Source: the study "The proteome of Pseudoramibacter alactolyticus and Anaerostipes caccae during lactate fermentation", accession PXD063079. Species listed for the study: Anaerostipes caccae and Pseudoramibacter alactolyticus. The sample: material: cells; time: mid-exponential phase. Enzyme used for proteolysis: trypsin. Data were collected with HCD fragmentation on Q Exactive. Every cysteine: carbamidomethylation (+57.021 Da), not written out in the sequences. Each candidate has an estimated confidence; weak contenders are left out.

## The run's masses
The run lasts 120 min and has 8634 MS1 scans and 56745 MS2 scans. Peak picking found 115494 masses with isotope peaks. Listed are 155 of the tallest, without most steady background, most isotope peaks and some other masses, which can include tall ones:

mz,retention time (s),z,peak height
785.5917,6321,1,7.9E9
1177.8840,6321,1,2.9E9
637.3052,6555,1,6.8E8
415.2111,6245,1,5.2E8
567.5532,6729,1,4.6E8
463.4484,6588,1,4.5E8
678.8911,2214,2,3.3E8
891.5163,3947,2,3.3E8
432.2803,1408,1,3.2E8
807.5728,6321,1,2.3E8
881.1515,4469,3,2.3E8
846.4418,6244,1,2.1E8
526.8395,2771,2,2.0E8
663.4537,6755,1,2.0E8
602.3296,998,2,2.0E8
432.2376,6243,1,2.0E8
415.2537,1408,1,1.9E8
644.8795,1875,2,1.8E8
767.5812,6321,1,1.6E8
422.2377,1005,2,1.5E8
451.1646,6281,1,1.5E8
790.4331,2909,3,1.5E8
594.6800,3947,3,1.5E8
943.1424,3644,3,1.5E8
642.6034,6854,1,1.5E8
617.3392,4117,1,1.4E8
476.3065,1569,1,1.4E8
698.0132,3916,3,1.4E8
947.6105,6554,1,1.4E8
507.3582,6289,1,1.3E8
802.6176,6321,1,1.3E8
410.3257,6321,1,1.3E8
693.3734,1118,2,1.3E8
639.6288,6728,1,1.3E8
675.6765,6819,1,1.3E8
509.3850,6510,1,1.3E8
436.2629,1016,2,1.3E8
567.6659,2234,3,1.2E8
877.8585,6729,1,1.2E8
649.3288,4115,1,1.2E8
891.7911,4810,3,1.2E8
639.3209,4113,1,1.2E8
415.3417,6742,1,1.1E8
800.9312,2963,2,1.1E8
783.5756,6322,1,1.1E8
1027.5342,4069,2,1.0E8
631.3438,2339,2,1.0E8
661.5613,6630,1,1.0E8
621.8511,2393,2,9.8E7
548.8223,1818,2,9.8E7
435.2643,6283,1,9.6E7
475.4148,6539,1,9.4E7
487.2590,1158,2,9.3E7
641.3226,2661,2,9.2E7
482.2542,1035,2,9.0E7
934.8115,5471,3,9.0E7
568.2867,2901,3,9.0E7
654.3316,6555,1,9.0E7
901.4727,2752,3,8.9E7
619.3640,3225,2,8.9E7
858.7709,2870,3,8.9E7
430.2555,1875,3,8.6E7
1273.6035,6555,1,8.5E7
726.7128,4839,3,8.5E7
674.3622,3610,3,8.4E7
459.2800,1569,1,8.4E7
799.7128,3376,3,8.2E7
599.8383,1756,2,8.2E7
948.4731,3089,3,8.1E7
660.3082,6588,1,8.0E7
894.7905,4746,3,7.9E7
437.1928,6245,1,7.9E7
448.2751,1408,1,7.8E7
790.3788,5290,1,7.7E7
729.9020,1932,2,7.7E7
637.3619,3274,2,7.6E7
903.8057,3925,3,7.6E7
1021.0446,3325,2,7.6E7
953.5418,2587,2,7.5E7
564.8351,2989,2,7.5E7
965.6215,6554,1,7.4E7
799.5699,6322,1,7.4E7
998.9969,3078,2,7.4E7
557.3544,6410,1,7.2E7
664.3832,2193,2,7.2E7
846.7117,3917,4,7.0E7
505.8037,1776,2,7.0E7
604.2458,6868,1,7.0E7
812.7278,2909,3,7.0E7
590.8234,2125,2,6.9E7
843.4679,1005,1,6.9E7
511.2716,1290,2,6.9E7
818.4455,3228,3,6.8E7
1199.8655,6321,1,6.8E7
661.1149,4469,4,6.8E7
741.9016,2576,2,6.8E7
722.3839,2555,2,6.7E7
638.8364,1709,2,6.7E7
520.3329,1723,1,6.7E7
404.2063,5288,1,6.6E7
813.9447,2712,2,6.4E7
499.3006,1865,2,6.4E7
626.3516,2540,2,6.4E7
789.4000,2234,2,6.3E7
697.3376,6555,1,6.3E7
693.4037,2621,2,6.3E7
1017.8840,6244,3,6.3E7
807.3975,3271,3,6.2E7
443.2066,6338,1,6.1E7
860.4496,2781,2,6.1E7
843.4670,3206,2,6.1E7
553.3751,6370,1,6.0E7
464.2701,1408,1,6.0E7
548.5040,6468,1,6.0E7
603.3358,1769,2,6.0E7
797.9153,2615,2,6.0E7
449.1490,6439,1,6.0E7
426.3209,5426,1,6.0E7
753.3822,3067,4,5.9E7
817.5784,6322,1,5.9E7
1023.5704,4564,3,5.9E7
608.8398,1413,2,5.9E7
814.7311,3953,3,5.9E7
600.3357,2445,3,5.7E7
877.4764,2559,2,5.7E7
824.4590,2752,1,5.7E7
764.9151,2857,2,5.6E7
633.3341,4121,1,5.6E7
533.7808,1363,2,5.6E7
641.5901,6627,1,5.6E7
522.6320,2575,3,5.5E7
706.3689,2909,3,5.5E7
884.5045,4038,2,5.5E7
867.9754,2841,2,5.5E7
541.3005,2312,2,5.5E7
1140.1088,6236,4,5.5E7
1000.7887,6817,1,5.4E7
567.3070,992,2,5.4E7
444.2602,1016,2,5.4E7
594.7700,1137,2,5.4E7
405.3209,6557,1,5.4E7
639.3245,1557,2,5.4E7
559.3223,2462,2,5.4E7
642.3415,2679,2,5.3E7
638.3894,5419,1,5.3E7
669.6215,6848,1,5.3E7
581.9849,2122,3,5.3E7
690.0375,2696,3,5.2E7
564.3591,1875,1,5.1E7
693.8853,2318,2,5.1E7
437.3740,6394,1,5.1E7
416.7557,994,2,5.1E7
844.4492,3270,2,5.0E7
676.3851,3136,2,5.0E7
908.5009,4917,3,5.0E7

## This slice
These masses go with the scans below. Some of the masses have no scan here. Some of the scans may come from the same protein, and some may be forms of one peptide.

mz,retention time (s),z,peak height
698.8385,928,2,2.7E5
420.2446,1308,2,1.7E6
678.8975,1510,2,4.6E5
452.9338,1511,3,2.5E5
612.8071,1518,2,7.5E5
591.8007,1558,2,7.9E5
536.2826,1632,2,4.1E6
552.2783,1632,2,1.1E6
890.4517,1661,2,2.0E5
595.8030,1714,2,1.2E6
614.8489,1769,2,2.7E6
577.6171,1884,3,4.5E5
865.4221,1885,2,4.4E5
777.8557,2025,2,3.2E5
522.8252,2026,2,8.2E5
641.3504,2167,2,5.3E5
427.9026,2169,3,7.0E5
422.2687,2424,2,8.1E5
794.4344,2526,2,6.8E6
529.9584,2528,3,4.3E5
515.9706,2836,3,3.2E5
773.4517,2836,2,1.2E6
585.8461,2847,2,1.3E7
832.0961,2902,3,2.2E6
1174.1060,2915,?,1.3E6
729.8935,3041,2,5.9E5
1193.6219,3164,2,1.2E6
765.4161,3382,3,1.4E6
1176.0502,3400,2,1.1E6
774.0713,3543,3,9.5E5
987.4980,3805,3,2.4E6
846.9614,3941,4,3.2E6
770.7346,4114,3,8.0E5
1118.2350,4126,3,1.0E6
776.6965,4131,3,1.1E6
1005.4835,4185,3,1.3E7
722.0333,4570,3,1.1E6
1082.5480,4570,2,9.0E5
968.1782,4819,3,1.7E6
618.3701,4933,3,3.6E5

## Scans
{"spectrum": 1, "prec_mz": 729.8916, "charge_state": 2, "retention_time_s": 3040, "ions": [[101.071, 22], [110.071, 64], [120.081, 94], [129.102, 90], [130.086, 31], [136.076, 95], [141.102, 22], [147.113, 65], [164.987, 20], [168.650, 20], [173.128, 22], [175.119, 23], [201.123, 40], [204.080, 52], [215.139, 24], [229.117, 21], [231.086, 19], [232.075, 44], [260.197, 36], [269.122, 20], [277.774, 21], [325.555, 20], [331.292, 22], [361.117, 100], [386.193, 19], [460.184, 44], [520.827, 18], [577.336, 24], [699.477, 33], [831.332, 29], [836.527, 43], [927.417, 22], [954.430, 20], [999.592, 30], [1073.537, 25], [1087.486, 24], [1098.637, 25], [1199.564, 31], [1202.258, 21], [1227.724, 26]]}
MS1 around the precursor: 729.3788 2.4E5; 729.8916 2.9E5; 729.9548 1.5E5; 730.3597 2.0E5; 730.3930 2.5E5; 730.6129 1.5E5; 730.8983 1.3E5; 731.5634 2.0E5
Assignment: CAEVYHALAALLK
Assignment confidence: secure
Peak assignments: b3 at 361.117; Y immonium at 136.076; y1-H2O at 129.102; y1 at 147.113; H immonium at 110.071; a2 at 204.080; b4 at 460.184; b2 at 232.075; y8 at 836.527; int(EV-CO) at 201.123; y2 at 260.197; y7 at 699.477; y1-NH3 at 130.086; b11 at 1199.564; y9 at 999.592; b7 at 831.332; y11 at 1227.724; int(EV) at 229.117

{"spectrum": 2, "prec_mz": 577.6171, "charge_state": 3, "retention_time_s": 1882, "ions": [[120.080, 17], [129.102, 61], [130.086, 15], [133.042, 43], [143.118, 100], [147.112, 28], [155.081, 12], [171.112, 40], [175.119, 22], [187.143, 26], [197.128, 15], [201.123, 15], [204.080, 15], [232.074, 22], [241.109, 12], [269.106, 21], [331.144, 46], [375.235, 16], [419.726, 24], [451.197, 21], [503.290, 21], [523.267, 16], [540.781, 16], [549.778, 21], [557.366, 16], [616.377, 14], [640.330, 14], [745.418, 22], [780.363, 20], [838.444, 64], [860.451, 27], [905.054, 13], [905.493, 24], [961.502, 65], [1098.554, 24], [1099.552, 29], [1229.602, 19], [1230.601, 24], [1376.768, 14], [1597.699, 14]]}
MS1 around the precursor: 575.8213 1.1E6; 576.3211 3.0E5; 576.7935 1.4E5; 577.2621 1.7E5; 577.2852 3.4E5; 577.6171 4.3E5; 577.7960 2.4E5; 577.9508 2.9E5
Assignment: GLCAVMHTDELQTVR isolated at M+1
Assignment confidence: secure
Peak assignments: a2 at 143.118; y8 at 961.502; b3 at 331.144; C(cam) immonium at 133.042; b2 at 171.112; y9 13C at 1099.552; y7 at 860.451; y10 13C at 1230.601; y9 at 1098.554; y1 at 175.119; int(CA) at 232.074; y6 at 745.418; y9++ at 549.778; int(MH) at 269.106; y4 at 503.290; y13++ at 780.363; y10 at 1229.602; y3 at 375.235; y9-H2O++ at 540.781; int(CA-CO) at 204.080; int(TV) at 201.123; y5 at 616.377; int(MH-CO) at 241.109

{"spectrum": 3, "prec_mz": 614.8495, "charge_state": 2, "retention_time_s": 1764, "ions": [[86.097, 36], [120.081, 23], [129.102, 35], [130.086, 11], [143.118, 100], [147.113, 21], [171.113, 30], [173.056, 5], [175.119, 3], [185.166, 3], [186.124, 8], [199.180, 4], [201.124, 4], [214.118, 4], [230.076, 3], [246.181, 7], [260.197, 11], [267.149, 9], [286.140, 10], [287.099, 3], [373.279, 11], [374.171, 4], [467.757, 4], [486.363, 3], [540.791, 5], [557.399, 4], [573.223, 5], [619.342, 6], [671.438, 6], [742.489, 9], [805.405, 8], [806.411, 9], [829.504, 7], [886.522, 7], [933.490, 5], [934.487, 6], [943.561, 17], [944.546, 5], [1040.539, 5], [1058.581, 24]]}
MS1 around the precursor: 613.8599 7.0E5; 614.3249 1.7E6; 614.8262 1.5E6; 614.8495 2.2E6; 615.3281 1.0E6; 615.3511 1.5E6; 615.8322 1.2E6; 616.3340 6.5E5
Assignment: GIDGGSANAILIK
Assignment confidence: secure
Peak assignments: a2 at 143.118; L/I immonium at 86.097; y1-H2O at 129.102; b2 at 171.113; y11 at 1058.581; y1 at 147.113; y10 at 943.561; y1-NH3 at 130.086; y2 at 260.197; y3 at 373.279; b3 at 286.140; y7 at 742.489; y9 at 886.522; y8 at 829.504; y6 at 671.438; int(DG) at 173.056; y5 at 557.399; int(DGG) at 230.076; y4 at 486.363

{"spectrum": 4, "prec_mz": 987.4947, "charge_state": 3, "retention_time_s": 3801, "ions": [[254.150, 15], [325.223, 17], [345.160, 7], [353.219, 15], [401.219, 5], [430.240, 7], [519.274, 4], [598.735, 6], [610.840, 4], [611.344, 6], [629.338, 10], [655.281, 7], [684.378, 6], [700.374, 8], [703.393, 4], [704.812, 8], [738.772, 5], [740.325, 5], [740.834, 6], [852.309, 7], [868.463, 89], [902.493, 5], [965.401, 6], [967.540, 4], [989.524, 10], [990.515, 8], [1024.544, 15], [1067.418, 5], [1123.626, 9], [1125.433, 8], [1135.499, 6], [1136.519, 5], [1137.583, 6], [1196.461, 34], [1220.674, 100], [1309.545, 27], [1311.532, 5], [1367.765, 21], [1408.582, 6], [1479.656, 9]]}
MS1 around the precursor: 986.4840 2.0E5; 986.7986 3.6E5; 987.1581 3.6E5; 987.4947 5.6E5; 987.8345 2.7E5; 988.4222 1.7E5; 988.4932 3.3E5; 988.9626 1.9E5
Assignment: ALCPEM(+15.99)ADYELVAIFPVGVPAAGAAPASR isolated at M+1
Assignment confidence: probable
Competing matches: ALCP(+15.99)EMADYELVAIFPVGVPAAGAAPASR isolated at M+1, outside chance
Peak assignments (first sequence): y14 at 1220.674; y10 at 868.463; b10 at 1196.461; b11 at 1309.545; int(PVGV) at 353.219; y12 at 1024.544; int(PVG) at 254.150; y7 at 629.338; b13 at 1479.656; y13 at 1123.626; y8 at 700.374; y4 at 430.240; b3 at 345.160; y14++ 13C at 611.344; y15++ at 684.378; int(FPVG) at 401.219; b9 at 1067.418; y11 at 967.540; y14++ at 610.840

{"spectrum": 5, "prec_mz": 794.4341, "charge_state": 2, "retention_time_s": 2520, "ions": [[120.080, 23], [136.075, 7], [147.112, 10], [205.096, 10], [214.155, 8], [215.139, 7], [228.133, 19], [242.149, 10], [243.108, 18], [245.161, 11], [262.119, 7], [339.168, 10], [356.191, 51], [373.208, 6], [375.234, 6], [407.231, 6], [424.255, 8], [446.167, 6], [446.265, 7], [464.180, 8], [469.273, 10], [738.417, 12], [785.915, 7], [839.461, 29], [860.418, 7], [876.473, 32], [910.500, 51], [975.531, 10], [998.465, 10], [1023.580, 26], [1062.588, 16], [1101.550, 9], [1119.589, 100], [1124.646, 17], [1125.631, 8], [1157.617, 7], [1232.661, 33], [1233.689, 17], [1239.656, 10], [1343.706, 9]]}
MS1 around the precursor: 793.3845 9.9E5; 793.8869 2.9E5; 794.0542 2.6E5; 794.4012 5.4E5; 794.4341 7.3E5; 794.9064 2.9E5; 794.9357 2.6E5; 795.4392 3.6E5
Assignment: LNQIGSVSETLDAIK
Assignment confidence: secure
Peak assignments: y11 at 1119.589; b3 at 356.191; y12 at 1232.661; y8 at 876.473; b2 at 228.133; int(NQ) at 243.108; b4 at 469.273; y9 at 975.531; b3-NH3 at 339.168; y1 at 147.112; int(QI) at 242.149; y13-NH3 at 1343.706; int(QI-CO) at 214.155; y4 at 446.265; int(TL) at 215.139; prec-NH3++ at 785.915
Probable second peptide in the scan: FGGSDTLATSYILSR [z=2] - b2 at 205.096; b3 at 262.119; y3 at 375.234; y7 at 839.461; y8 at 910.500; y9 at 1023.580; y11 at 1239.656

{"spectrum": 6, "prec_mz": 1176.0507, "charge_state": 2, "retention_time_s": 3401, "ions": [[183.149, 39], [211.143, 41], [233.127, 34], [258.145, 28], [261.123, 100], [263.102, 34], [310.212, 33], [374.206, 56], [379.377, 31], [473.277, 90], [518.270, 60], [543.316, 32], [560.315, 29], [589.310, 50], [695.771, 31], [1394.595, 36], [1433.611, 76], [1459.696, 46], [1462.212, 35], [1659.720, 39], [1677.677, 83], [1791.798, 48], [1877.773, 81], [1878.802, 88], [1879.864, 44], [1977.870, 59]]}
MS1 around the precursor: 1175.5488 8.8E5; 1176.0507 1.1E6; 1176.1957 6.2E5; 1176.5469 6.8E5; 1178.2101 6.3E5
Assignment: YPIVSIEDGLDEEDWAGWQK isolated at M+1
Assignment confidence: probable
Peak assignments: b2 at 261.123; b4 at 473.277; y14 at 1677.677; y12 at 1433.611; y4 at 518.270; b3 at 374.206; y5 at 589.310; int(PI) at 211.143; y14-H2O at 1659.720; int(PI-CO) at 183.149; a2 at 233.127; int(PIV) at 310.212; b5 at 560.315; y2-NH3 at 258.145

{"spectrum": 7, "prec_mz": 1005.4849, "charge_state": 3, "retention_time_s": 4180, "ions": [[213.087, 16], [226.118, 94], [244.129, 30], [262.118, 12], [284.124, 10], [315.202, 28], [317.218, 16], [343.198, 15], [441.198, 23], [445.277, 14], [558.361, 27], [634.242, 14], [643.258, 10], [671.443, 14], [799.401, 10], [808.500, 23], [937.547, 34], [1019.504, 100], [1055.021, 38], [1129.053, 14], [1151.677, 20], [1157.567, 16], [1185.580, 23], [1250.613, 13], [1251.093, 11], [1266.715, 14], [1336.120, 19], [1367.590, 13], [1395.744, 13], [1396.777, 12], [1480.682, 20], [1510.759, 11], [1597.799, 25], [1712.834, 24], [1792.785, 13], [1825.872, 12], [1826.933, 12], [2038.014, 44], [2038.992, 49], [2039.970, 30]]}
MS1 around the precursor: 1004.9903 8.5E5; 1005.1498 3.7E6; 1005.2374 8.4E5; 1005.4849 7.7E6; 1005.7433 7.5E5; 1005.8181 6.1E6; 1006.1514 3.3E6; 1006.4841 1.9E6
Assignment: ATAVGDEGGFAPDLDSDEDTIEHILQAVK isolated at M+1
Assignment confidence: secure
Peak assignments: y18++ at 1019.504; b3-H2O at 226.118; y18 at 2038.014; y19++ at 1055.021; y8 at 937.547; b3 at 244.129; a4 at 315.202; y5 at 558.361; y14 at 1597.799; y15 at 1712.834; int(PDLD) at 441.198; y22++ at 1185.580; y7 at 808.500; y10 at 1151.677; y25++ at 1336.120; y3 at 317.218; int(PD) at 213.087; b4 at 343.198; y6 at 671.443; y11 at 1266.715; y4 at 445.277; y12 at 1395.744; int(GGF) at 262.118; y13 at 1510.759; y14++ at 799.401; int(PDLDSD) at 643.258; int(APD) at 284.124

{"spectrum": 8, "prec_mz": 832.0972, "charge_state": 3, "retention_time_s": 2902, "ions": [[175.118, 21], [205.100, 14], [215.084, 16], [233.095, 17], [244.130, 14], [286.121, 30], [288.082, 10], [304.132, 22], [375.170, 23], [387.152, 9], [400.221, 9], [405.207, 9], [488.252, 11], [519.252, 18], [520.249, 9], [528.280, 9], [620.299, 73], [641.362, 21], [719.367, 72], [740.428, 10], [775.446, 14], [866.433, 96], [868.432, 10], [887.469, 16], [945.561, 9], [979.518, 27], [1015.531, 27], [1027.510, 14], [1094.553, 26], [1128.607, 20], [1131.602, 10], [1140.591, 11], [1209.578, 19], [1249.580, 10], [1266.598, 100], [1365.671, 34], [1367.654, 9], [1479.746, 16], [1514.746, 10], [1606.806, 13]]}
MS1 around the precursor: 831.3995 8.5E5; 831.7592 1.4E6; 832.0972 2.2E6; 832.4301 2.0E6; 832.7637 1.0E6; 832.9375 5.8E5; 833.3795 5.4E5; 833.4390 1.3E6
Assignment: MTAALGDKVQLVGDDLFVTNTER isolated at M+1
Assignment confidence: secure
Peak assignments: y11 at 1266.598; y7 at 866.433; y5 at 620.299; y6 at 719.367; y12 at 1365.671; b3-H2O at 286.121; b10 at 1015.531; y8 at 979.518; y9 at 1094.553; b4 at 375.170; b3 at 304.132; y1 at 175.118; b11 at 1128.607; y10 at 1209.578; y4 at 519.252; b2 at 233.095; b2-H2O at 215.084; b9 at 887.469; int(DK) at 244.130; a2 at 205.100; y14 at 1606.806; b5 at 488.252; b15 at 1514.746; y11-NH3 at 1249.580; int(GDD) at 288.082; int(VGDD) at 387.152; int(GDKV) at 400.221; y3 at 405.207

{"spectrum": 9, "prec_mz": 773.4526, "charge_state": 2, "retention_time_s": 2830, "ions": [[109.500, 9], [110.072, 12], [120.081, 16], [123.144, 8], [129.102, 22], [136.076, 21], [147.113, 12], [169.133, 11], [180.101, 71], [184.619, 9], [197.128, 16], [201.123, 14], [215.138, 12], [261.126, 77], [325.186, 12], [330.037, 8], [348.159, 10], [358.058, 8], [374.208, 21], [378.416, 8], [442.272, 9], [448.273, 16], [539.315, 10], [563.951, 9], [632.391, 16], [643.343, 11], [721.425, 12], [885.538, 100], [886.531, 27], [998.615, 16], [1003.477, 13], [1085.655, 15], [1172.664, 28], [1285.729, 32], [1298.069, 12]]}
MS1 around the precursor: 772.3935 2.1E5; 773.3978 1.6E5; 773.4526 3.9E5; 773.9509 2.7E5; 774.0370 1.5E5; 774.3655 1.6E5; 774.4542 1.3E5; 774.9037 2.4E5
Assignment: IM(+15.99)LSSLPGVAITTVK
Assignment confidence: secure
Peak assignments: y9 at 885.538; b2 at 261.126; y1-H2O at 129.102; b3 at 374.208; y10 at 998.615; y6 at 632.391; b2-CH4SO at 197.128; y4 at 448.273; y11 at 1085.655; int(LS) at 201.123; int(IT) at 215.138; y1 at 147.113; int(PGVA) at 325.186; b6-H2O at 643.343; int(PGVAIT) at 539.315; int(M(+15.99)LS) at 348.159

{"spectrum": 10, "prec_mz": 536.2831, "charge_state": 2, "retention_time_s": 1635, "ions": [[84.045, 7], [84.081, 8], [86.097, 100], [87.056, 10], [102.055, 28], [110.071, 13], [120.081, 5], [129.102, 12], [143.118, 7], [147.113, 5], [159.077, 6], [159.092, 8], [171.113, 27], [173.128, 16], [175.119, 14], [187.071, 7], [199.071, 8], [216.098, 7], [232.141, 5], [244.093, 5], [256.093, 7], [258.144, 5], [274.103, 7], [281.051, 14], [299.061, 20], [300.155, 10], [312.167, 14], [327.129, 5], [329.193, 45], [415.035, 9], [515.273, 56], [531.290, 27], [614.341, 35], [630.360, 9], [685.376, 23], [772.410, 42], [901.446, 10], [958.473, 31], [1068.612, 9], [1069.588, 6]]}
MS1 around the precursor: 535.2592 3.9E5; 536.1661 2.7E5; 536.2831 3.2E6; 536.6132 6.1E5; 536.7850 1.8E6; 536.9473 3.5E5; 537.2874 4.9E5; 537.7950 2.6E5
Assignment: LGESAVWPGR
Assignment confidence: secure
Peak assignments: L/I immonium at 86.097; y4 at 515.273; y3 at 329.193; y7 at 772.410; y5 at 614.341; y9 at 958.473; E immonium at 102.055; b2 at 171.113; y6 at 685.376; y1 at 175.119; y3-NH3 at 312.167; b3 at 300.155; y8 at 901.446; W immonium at 159.092; int(GE) at 187.071; a2 at 143.118; int(GES) at 274.103; E-H2O immonium at 84.045; int(GES-H2O) at 256.093; int(SA) at 159.077; y2 at 232.141; int(SAV) at 258.144

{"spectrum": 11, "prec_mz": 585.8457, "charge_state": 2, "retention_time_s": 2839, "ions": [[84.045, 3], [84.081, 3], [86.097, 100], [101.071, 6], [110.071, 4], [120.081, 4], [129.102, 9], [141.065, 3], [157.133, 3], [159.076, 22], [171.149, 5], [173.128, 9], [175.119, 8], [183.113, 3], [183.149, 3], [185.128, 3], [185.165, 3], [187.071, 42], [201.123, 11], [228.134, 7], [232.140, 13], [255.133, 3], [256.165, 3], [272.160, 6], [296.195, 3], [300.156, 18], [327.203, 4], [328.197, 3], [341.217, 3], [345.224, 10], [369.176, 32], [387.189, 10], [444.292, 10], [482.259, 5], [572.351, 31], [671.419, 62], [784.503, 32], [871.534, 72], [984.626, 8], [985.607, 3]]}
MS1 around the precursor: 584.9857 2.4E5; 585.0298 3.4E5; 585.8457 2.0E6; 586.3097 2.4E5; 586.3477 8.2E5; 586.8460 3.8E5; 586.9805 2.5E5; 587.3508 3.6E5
Assignment: DALSIVQVIGR
Assignment confidence: secure
Peak assignments: L/I immonium at 86.097; y8 at 871.534; y6 at 671.419; b2 at 187.071; b4-H2O at 369.176; y7 at 784.503; y5 at 572.351; a2 at 159.076; b3 at 300.156; y2 at 232.140; int(LS) at 201.123; b4 at 387.189; y3 at 345.224; y4 at 444.292; int(LS-CO) at 173.128; y1 at 175.119; y9 at 984.626; int(VQ) at 228.134; Q immonium at 101.071; a3 at 272.160; b5-H2O at 482.259; int(VQV) at 327.203; Q-NH3 immonium at 84.045; int(LS-H2O) at 183.113; int(AL) at 185.128; y3-NH3 at 328.197; int(AL-CO) at 157.133; int(IVQ) at 341.217

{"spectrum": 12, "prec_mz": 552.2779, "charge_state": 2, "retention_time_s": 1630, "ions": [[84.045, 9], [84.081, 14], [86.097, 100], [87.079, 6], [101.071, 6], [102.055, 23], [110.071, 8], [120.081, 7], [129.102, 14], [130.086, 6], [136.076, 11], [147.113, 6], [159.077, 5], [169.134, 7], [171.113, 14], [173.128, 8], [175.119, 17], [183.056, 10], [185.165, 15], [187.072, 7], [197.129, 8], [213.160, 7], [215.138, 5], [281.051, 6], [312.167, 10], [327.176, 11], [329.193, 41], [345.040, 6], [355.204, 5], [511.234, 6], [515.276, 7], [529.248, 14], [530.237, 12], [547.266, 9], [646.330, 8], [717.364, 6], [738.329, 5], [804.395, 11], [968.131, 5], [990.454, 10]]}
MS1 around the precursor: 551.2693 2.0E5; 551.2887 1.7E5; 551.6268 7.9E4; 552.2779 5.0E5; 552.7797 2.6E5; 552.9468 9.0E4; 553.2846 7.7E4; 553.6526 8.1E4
Relative to scan 10, the neutral mass is about 31.99 Da heavier. Shared peaks include scan 10's b2, y1 and y3. Shifted by that mass: scan 10's y4 to 547.266, y5 to 646.330, y6 to 717.364, y7 to 804.395, y9 to 990.454.
Assignment: LGESAVW(+31.99)PGR
Assignment confidence: probable
Peak assignments: L/I immonium at 86.097; y3 at 329.193; E immonium at 102.055; y1 at 175.119; y4-H2O at 529.248; b2 at 171.113; y4-NH3 at 530.237; y7 at 804.395; y3-NH3 at 312.167; y9 at 990.454; y4 at 547.266; E-H2O immonium at 84.045; y5 at 646.330; int(GE) at 187.072; y6 at 717.364; int(SA) at 159.077

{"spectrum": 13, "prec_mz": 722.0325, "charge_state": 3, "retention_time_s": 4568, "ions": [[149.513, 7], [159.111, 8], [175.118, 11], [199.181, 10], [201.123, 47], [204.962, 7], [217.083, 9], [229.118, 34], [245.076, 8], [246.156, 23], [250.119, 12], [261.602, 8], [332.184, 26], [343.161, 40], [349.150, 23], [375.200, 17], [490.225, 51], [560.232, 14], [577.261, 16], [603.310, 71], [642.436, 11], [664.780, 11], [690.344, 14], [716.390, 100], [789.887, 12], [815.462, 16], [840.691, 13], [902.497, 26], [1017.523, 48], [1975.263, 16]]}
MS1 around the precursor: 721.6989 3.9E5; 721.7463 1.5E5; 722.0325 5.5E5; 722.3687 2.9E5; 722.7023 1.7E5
Assignment: DLNYAIIDEVDSVLIDEAR isolated at M+1
Assignment confidence: secure
Peak assignments: y6 at 716.390; y5 at 603.310; y4 at 490.225; y9 at 1017.523; a2 at 201.123; b3 at 343.161; b2 at 229.118; y8 at 902.497; int(NYA) at 349.150; y2 at 246.156; y3 at 375.200; y7 at 815.462; b5 at 577.261; b6 at 690.344; b5-NH3 at 560.232; y1 at 175.118; int(DE-CO) at 217.083; int(DE) at 245.076

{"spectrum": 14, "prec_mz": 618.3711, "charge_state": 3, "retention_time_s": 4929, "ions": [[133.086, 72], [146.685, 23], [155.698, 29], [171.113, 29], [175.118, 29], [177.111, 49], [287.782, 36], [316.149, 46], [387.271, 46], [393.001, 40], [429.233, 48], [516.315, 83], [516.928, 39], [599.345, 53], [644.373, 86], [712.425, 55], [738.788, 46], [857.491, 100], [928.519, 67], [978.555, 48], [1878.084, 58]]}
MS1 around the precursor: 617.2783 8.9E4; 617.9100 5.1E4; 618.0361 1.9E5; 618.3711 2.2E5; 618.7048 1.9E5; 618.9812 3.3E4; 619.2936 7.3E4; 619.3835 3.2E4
Assignment: LSDLILGIVANVQEVIR isolated at M+1
Assignment confidence: secure
Peak assignments: y7 at 857.491; y5 at 644.373; y4 at 516.315; y8 at 928.519; b7 at 712.425; y11++ at 599.345; b4 at 429.233; b3 at 316.149; y3 at 387.271; int(LG) at 171.113; y1 at 175.118

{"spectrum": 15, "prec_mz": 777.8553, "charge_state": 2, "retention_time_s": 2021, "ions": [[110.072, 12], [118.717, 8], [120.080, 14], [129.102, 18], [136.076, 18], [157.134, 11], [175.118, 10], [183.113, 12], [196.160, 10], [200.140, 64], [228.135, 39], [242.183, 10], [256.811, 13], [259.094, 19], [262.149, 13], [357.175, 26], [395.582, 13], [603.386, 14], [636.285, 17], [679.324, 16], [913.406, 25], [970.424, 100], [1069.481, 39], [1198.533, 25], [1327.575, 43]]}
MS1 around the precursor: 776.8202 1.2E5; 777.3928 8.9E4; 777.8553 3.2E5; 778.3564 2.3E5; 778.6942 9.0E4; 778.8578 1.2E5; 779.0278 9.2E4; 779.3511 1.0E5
Assignment: NIEEVGSCNVMFR
Assignment confidence: secure
Peak assignments: y8 at 970.424; a2 at 200.140; y11 at 1327.575; b2 at 228.135; y9 at 1069.481; b3 at 357.175; y10 at 1198.533; y7 at 913.406; int(EE) at 259.094; F immonium at 120.080; y1 at 175.118

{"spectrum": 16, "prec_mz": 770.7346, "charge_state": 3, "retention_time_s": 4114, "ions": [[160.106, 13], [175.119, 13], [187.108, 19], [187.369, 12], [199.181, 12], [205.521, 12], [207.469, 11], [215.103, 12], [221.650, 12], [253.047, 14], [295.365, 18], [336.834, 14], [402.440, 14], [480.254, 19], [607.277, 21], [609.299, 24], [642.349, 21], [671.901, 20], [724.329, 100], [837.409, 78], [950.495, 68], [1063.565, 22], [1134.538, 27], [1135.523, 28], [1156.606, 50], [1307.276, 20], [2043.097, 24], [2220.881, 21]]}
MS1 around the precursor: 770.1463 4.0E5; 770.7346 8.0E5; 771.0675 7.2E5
Assignment: DVDYIVKDGEIIIIDEFTGR
Assignment confidence: probable
Peak assignments: y6 at 724.329; y7 at 837.409; y8 at 950.495; b10 at 1134.538; y5 at 609.299; y9 at 1063.565; y4 at 480.254; a2 at 187.108; y1 at 175.119; b2 at 215.103

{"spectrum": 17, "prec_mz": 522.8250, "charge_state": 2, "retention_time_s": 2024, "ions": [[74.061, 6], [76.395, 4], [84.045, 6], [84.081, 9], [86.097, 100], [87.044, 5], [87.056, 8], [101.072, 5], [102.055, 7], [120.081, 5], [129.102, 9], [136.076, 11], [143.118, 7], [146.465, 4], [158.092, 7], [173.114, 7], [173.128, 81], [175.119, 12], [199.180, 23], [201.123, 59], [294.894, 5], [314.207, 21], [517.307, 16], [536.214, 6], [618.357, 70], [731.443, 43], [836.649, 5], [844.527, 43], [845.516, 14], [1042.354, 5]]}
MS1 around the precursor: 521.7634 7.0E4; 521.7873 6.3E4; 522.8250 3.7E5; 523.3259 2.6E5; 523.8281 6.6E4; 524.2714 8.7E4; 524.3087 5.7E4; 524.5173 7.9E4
Assignment: SILITSAIAR
Assignment confidence: secure
Peak assignments: L/I immonium at 86.097; a2 at 173.128; y6 at 618.357; b2 at 201.123; y8 at 844.527; y7 at 731.443; b3 at 314.207; y5 at 517.307; y1 at 175.119; y1-NH3 at 158.092; T immonium at 74.061

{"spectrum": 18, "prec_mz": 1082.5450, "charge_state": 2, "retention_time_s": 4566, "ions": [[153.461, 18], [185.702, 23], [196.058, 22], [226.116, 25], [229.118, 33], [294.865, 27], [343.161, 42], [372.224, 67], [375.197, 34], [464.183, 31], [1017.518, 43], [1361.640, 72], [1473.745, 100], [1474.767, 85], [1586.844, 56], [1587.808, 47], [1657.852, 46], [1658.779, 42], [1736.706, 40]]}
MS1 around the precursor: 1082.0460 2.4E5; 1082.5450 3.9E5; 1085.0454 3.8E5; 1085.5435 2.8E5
Assignment: DLNYAIIDEVDSVLIDEAR isolated at M+1
Assignment confidence: probable
Peak assignments: y13 at 1473.745; y14 at 1586.844; y15 at 1657.852; y9 at 1017.518; b3 at 343.161; y3 at 375.197; b2 at 229.118

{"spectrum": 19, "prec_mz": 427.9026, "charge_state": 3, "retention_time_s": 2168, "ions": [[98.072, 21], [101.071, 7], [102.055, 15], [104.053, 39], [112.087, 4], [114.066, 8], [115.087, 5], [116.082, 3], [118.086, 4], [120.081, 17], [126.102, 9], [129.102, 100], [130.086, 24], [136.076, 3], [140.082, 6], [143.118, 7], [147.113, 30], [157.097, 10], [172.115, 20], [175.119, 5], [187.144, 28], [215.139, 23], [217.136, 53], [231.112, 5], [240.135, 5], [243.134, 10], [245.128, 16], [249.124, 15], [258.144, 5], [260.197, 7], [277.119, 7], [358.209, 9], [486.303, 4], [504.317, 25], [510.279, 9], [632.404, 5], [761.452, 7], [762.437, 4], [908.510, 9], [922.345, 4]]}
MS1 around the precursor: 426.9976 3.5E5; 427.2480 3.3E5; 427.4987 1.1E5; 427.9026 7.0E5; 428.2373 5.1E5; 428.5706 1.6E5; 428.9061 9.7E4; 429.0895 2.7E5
Assignment: MIEFEKPFIK
Assignment confidence: secure
Peak assignments: y1-H2O at 129.102; a2 at 217.136; M immonium at 104.053; y1 at 147.113; y4 at 504.317; y1-NH3 at 130.086; int(IE-CO) at 215.139; F immonium at 120.081; b2 at 245.128; int(EF-CO) at 249.124; E immonium at 102.055; int(IE) at 243.134; y8-H2O++ at 510.279; y7 at 908.510; int(PFI) at 358.209; y6 at 761.452; int(EF) at 277.119; y2 at 260.197; y5 at 632.404; int(EK-H2O) at 240.135; int(EK) at 258.144; y4-H2O at 486.303

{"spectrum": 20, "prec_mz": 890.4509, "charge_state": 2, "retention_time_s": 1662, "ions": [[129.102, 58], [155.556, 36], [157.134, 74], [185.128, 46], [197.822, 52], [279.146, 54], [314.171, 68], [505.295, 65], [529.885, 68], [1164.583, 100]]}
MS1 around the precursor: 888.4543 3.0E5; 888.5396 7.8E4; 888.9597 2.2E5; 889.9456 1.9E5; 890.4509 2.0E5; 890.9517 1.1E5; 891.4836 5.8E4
Assignment: LAEMGLSLSQEDKTKE isolated at M+1
Assignment confidence: probable
Peak assignments: y10 at 1164.583; a2 at 157.134; b3 at 314.171; y4 at 505.295; b2 at 185.128

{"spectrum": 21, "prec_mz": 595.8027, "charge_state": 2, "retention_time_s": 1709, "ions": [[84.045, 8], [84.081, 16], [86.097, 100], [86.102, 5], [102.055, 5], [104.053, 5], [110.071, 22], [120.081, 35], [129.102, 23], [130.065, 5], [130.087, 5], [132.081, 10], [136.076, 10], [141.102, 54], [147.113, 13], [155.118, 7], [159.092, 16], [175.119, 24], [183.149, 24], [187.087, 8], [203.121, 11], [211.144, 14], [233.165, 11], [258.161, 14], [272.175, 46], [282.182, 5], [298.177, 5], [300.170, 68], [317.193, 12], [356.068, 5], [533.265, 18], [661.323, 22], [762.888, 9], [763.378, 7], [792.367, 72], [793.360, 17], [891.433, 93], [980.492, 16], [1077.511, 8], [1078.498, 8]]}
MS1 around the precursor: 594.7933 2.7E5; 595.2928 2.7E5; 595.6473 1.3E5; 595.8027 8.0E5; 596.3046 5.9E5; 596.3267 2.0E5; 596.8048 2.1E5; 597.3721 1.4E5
Assignment: IWVMQSEAAR
Assignment confidence: secure
Peak assignments: L/I immonium at 86.097; y8 at 891.433; y7 at 792.367; b2 at 300.170; a2 at 272.175; y1 at 175.119; y6 at 661.323; y5 at 533.265; W immonium at 159.092; y3 at 317.193; E-H2O immonium at 84.045; y9 at 1077.511; M immonium at 104.053; E immonium at 102.055

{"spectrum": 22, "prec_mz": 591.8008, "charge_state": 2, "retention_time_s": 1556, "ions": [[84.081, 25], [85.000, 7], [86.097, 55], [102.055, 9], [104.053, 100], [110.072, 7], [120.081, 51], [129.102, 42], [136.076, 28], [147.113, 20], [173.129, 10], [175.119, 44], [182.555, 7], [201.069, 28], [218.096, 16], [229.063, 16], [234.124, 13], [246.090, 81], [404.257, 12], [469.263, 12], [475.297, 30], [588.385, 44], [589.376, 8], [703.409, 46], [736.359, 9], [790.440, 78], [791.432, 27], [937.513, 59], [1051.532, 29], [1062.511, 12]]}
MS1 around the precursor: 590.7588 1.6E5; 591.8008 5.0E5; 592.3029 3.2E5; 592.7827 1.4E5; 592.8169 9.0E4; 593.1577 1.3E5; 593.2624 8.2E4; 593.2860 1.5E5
Assignment: MNFSDLATKR
Assignment confidence: secure
Peak assignments: M immonium at 104.053; b2 at 246.090; y7 at 790.440; y8 at 937.513; L/I immonium at 86.097; F immonium at 120.081; y6 at 703.409; y5 at 588.385; y1 at 175.119; y4 at 475.297; y9 at 1051.532; K-NH3 immonium at 84.081; b2-NH3 at 229.063; a2 at 218.096; y3 at 404.257; y8++ at 469.263

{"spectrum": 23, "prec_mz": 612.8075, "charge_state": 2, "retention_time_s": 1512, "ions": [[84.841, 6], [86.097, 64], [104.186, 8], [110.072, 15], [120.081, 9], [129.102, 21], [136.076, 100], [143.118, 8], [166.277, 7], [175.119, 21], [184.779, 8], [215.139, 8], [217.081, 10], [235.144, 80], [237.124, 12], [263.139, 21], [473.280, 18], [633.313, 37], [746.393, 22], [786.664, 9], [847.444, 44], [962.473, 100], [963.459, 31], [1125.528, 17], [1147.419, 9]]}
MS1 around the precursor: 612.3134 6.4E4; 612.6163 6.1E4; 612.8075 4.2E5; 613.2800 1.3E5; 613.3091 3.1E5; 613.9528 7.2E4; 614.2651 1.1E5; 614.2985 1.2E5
Assignment: VYDTLCGIQR
Assignment confidence: secure
Peak assignments: y8 at 962.473; Y immonium at 136.076; a2 at 235.144; L/I immonium at 86.097; y7 at 847.444; y5 at 633.313; y6 at 746.393; y1 at 175.119; b2 at 263.139; y4 at 473.280; y9 at 1125.528; int(DT) at 217.081; int(TL) at 215.139

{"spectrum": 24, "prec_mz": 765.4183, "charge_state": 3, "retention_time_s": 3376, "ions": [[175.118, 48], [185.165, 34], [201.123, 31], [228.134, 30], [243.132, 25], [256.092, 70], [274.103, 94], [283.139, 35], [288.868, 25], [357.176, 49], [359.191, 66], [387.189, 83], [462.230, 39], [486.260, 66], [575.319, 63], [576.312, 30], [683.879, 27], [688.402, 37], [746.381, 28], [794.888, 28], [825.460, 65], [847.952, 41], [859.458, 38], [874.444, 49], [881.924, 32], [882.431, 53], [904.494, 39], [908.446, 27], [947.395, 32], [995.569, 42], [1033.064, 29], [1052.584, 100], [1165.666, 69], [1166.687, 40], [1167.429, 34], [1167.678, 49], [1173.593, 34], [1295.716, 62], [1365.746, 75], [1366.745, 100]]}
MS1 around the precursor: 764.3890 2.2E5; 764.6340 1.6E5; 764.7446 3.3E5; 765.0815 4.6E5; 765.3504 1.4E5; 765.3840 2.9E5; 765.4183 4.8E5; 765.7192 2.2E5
Assignment: GTDIVLGDGVAELGGLHILGTER isolated at M+2
Assignment confidence: secure
Peak assignments: y13 13C at 1366.745; y10 at 1052.584; b3 at 274.103; b4 at 387.189; y13 at 1365.746; b3-H2O at 256.092; y11 at 1165.666; b5 at 486.260; a4 at 359.191; y7 at 825.460; y5 at 575.319; int(GVAE) at 357.176; y1 at 175.118; y9 at 995.569; y4 at 462.230; b18++ at 859.458; y6 at 688.402; int(GVA) at 228.134; int(EL) at 243.132

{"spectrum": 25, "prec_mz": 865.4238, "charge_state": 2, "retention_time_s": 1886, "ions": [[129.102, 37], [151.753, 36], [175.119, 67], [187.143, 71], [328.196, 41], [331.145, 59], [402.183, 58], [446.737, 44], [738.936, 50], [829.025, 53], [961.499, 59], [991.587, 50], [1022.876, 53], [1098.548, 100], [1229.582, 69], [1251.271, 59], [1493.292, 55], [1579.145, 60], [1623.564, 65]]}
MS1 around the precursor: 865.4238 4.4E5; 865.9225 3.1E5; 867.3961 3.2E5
Assignment: GLCAVMHTDELQTVR
Assignment confidence: probable
Peak assignments: y9 at 1098.548; y10 at 1229.582; y1 at 175.119; b3 at 331.145; y8 at 961.499; b4 at 402.183

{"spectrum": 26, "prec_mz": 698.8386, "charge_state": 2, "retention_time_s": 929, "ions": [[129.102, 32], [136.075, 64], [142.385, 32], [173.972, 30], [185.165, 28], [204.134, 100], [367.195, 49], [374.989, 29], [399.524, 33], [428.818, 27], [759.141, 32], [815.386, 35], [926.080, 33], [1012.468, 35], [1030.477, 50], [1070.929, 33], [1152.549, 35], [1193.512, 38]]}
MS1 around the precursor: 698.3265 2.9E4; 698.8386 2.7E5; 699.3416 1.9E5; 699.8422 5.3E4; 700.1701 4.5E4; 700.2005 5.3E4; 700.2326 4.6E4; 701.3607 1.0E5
Assignment: LVDRSEDNTYGK
Assignment confidence: probable
Peak assignments: y2 at 204.134; Y immonium at 136.075; b9 at 1030.477; y3 at 367.195; b7 at 815.386; b9-H2O at 1012.468; y1-H2O at 129.102; a2 at 185.165

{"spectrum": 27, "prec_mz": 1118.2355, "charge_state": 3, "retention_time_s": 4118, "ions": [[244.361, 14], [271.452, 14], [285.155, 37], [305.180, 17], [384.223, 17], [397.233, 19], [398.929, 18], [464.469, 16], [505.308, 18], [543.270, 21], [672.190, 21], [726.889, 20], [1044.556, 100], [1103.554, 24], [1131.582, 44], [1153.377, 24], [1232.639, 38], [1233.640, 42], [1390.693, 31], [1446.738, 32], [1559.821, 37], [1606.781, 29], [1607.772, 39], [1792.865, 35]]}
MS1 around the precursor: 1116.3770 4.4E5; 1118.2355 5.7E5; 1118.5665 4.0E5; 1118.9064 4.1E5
Assignment: VGQVTDFDKLTLEIWTDGTTSPEEALSLSAK isolated at M+1
Assignment confidence: probable
Peak assignments: y10 at 1044.556; y11 at 1131.582; y12 13C at 1233.640; y16 13C at 1607.772; y12 at 1232.639; b3 at 285.155; b14 at 1559.821; y17 at 1792.865; b13 at 1446.738; y14 at 1390.693; y16 at 1606.781; b10 at 1103.554; y5 at 505.308; y3 at 305.180; b4 at 384.223

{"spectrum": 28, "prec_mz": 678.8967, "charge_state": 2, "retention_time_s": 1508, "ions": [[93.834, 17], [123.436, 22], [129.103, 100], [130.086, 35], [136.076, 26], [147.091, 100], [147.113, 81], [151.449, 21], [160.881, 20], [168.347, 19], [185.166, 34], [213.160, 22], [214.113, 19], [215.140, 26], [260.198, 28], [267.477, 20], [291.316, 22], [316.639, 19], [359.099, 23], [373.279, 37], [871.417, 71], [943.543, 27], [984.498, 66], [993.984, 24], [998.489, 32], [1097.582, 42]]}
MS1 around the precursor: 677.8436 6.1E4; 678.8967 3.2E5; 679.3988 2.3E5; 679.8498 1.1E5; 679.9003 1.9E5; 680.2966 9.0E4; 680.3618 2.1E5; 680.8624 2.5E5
Against scan 3, the neutral mass is about 128.09 Da heavier. The peaks in common include scan 3's y1, y2, y3 and y10.
Assignment: KGIDGGSANAILIK
Assignment confidence: probable
Peak assignments: y1 at 147.113; b10 at 871.417; b11 at 984.498; b12 at 1097.582; y3 at 373.279; y1-NH3 at 130.086; y2 at 260.198; y10 at 943.543

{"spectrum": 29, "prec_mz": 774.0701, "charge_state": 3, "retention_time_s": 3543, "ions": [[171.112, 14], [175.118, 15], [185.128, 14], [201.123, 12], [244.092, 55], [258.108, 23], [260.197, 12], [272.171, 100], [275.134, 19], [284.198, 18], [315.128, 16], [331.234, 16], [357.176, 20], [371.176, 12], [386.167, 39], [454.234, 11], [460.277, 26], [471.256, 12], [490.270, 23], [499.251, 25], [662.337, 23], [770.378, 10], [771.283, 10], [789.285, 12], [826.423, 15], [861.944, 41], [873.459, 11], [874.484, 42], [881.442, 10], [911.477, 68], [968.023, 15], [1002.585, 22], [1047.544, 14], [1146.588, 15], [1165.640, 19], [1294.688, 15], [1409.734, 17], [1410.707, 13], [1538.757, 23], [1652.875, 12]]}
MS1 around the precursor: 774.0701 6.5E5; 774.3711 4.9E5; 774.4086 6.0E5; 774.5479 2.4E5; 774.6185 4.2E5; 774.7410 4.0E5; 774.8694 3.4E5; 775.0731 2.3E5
Assignment: AADQIVALEDEYKVLSDEALK
Assignment confidence: secure
Peak assignments: b9 at 911.477; int(DQ) at 244.092; y8 at 874.484; y15++ at 861.944; b4 at 386.167; y4 at 460.277; b5 at 499.251; y13 at 1538.757; y6 at 662.337; b3 at 258.108; y9 at 1002.585; int(DQI) at 357.176; y10 at 1165.640; int(IVA) at 284.198; int(ADQ) at 315.128; y3 at 331.234; y11 at 1294.688; y17++ at 968.023; y14++ at 826.423; int(AL) at 185.128; int(VA) at 171.112; int(LS) at 201.123; y2 at 260.197; a5 at 471.256; b16++ at 873.459

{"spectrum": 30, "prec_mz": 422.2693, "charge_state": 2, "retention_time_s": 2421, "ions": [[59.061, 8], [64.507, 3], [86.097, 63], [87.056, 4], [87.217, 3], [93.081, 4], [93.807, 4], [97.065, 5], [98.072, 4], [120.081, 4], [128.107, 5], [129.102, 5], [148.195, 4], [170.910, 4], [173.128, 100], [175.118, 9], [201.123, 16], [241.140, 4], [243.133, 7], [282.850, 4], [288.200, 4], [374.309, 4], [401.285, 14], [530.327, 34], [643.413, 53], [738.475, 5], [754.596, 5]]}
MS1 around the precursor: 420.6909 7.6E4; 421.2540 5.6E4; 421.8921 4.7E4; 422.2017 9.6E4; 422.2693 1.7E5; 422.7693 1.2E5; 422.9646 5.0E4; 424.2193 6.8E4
Assignment: SIIELLR
Assignment confidence: secure
Peak assignments: a2 at 173.128; L/I immonium at 86.097; y5 at 643.413; y4 at 530.327; b2 at 201.123; y3 at 401.285; y1 at 175.118; int(IE) at 243.133; y6-H2O at 738.475; y2 at 288.200

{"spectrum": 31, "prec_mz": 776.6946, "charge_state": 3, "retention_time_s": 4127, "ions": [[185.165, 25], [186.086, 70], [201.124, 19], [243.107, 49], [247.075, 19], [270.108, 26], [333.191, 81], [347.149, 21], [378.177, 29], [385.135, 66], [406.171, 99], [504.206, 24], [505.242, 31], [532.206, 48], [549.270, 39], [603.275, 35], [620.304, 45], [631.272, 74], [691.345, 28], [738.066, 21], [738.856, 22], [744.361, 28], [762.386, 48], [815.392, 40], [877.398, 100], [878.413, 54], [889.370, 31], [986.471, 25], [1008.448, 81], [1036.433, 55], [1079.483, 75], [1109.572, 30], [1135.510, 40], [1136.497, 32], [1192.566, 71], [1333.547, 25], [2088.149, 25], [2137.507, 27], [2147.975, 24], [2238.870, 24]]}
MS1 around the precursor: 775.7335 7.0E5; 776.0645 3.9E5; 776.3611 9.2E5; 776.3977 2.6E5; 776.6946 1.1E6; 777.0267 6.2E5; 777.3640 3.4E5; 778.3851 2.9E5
Assignment: NAGYVPGDDFVLAMDAAASEWK isolated at M+1
Assignment confidence: secure
Peak assignments: y8 at 877.398; b4 at 406.171; y9 at 1008.448; y2 at 333.191; y10 at 1079.483; int(PGDDFV) at 631.272; y11 at 1192.566; b2 at 186.086; int(PGDD) at 385.135; b10 at 1036.433; b3 at 243.107; int(PGDDF) at 532.206; y7 at 762.386; y5 at 620.304; b11 at 1135.510; y4 at 549.270; y5-NH3 at 603.275; b9 at 889.370; b5 at 505.242; a4 at 378.177; y6 at 691.345; y7-H2O at 744.361; int(PGD) at 270.108; int(MD) at 247.075

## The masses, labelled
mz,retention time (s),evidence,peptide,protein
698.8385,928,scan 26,LVDRSEDNTYGK,rpoA
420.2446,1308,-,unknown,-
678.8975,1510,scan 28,KGIDGGSANAILIK,eno
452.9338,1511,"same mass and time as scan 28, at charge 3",KGIDGGSANAILIK,eno
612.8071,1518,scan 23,VYDTLCGIQR,ilvE
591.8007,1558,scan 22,MNFSDLATKR,Nitroreductase family protein (E6MJN5)
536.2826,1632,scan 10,LGESAVWPGR,eno
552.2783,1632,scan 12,LGESAVW(+31.99)PGR,eno
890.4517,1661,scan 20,LAEMGLSLSQEDKTKE isolated at M+1,rpoA
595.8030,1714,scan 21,IWVMQSEAAR,Nitroreductase family protein (E6MJN5)
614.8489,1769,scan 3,GIDGGSANAILIK,eno
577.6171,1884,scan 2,GLCAVMHTDELQTVR isolated at M+1,rpoA
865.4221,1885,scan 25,GLCAVMHTDELQTVR,rpoA
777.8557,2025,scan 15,NIEEVGSCNVMFR,ilvE
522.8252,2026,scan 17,SILITSAIAR,Capsular exopolysaccharide family (E6MFB2)
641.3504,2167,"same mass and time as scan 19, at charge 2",MIEFEKPFIK,rpoA
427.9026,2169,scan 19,MIEFEKPFIK,rpoA
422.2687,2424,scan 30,SIIELLR,ilvE
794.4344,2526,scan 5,LNQIGSVSETLDAIK,eno
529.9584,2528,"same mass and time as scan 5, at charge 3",LNQIGSVSETLDAIK,eno
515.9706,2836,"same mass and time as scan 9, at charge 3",IM(+15.99)LSSLPGVAITTVK,rpoA
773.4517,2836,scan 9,IM(+15.99)LSSLPGVAITTVK,rpoA
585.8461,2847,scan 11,DALSIVQVIGR,eno
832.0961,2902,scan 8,MTAALGDKVQLVGDDLFVTNTER isolated at M+1,eno
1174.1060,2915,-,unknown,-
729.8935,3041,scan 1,CAEVYHALAALLK,eno
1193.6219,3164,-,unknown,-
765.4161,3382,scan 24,GTDIVLGDGVAELGGLHILGTER isolated at M+2,secA
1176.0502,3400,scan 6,YPIVSIEDGLDEEDWAGWQK isolated at M+1,eno
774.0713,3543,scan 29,AADQIVALEDEYKVLSDEALK,secA
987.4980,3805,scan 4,ALCPEM(+15.99)ADYELVAIFPVGVPAAGAAPASR isolated at M+1 (site uncertain),Nitroreductase family protein (E6MJN5)
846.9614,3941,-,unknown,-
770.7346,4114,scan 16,DVDYIVKDGEIIIIDEFTGR,secA
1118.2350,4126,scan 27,VGQVTDFDKLTLEIWTDGTTSPEEALSLSAK isolated at M+1,rpoA
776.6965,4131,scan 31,NAGYVPGDDFVLAMDAAASEWK isolated at M+1,eno
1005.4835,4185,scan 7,ATAVGDEGGFAPDLDSDEDTIEHILQAVK isolated at M+1,eno
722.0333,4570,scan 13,DLNYAIIDEVDSVLIDEAR isolated at M+1,secA
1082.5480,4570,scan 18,DLNYAIIDEVDSVLIDEAR isolated at M+1,secA
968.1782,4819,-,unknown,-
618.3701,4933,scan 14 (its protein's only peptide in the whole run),LSDLILGIVANVQEVIR isolated at M+1,Na/Pi-cotransporter II-like protein (E6ME43) (rests on one peptide)

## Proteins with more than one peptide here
- Scans 1, 3, 5, 6, 7, 8, 10, 11, 12, 28 and 31: 10 peptides of Enolase (eno, E6MHG6). These scans cover residues 6-16, 188-200, 205-255, 289-331, 334-362 and 421-430 of its 432 residues.
- Scans 2, 9, 19, 20, 25, 26 and 27: 6 peptides of DNA-directed RNA polymerase subunit alpha (rpoA, E6MHJ7). These scans cover residues 1-22, 43-57, 84-98, 185-215 and 303-318 of its 318 residues.
- Scans 4, 21 and 22: 3 peptides of Nitroreductase family protein (HMP0721_2220, E6MJN5). These scans cover residues 6-15, 52-61 and 132-160 of its 174 residues.
- Scans 13, 16, 18, 24 and 29: 4 peptides of Protein translocase subunit SecA (secA, E6MGH3). These scans cover residues 21-41, 199-217, 301-320 and 488-510 of its 833 residues.
- Scans 15, 23 and 30: 3 peptides of branched-chain-amino-acid transaminase (ilvE, E6MI86). These scans cover residues 227-239, 261-267 and 331-340 of its 354 residues.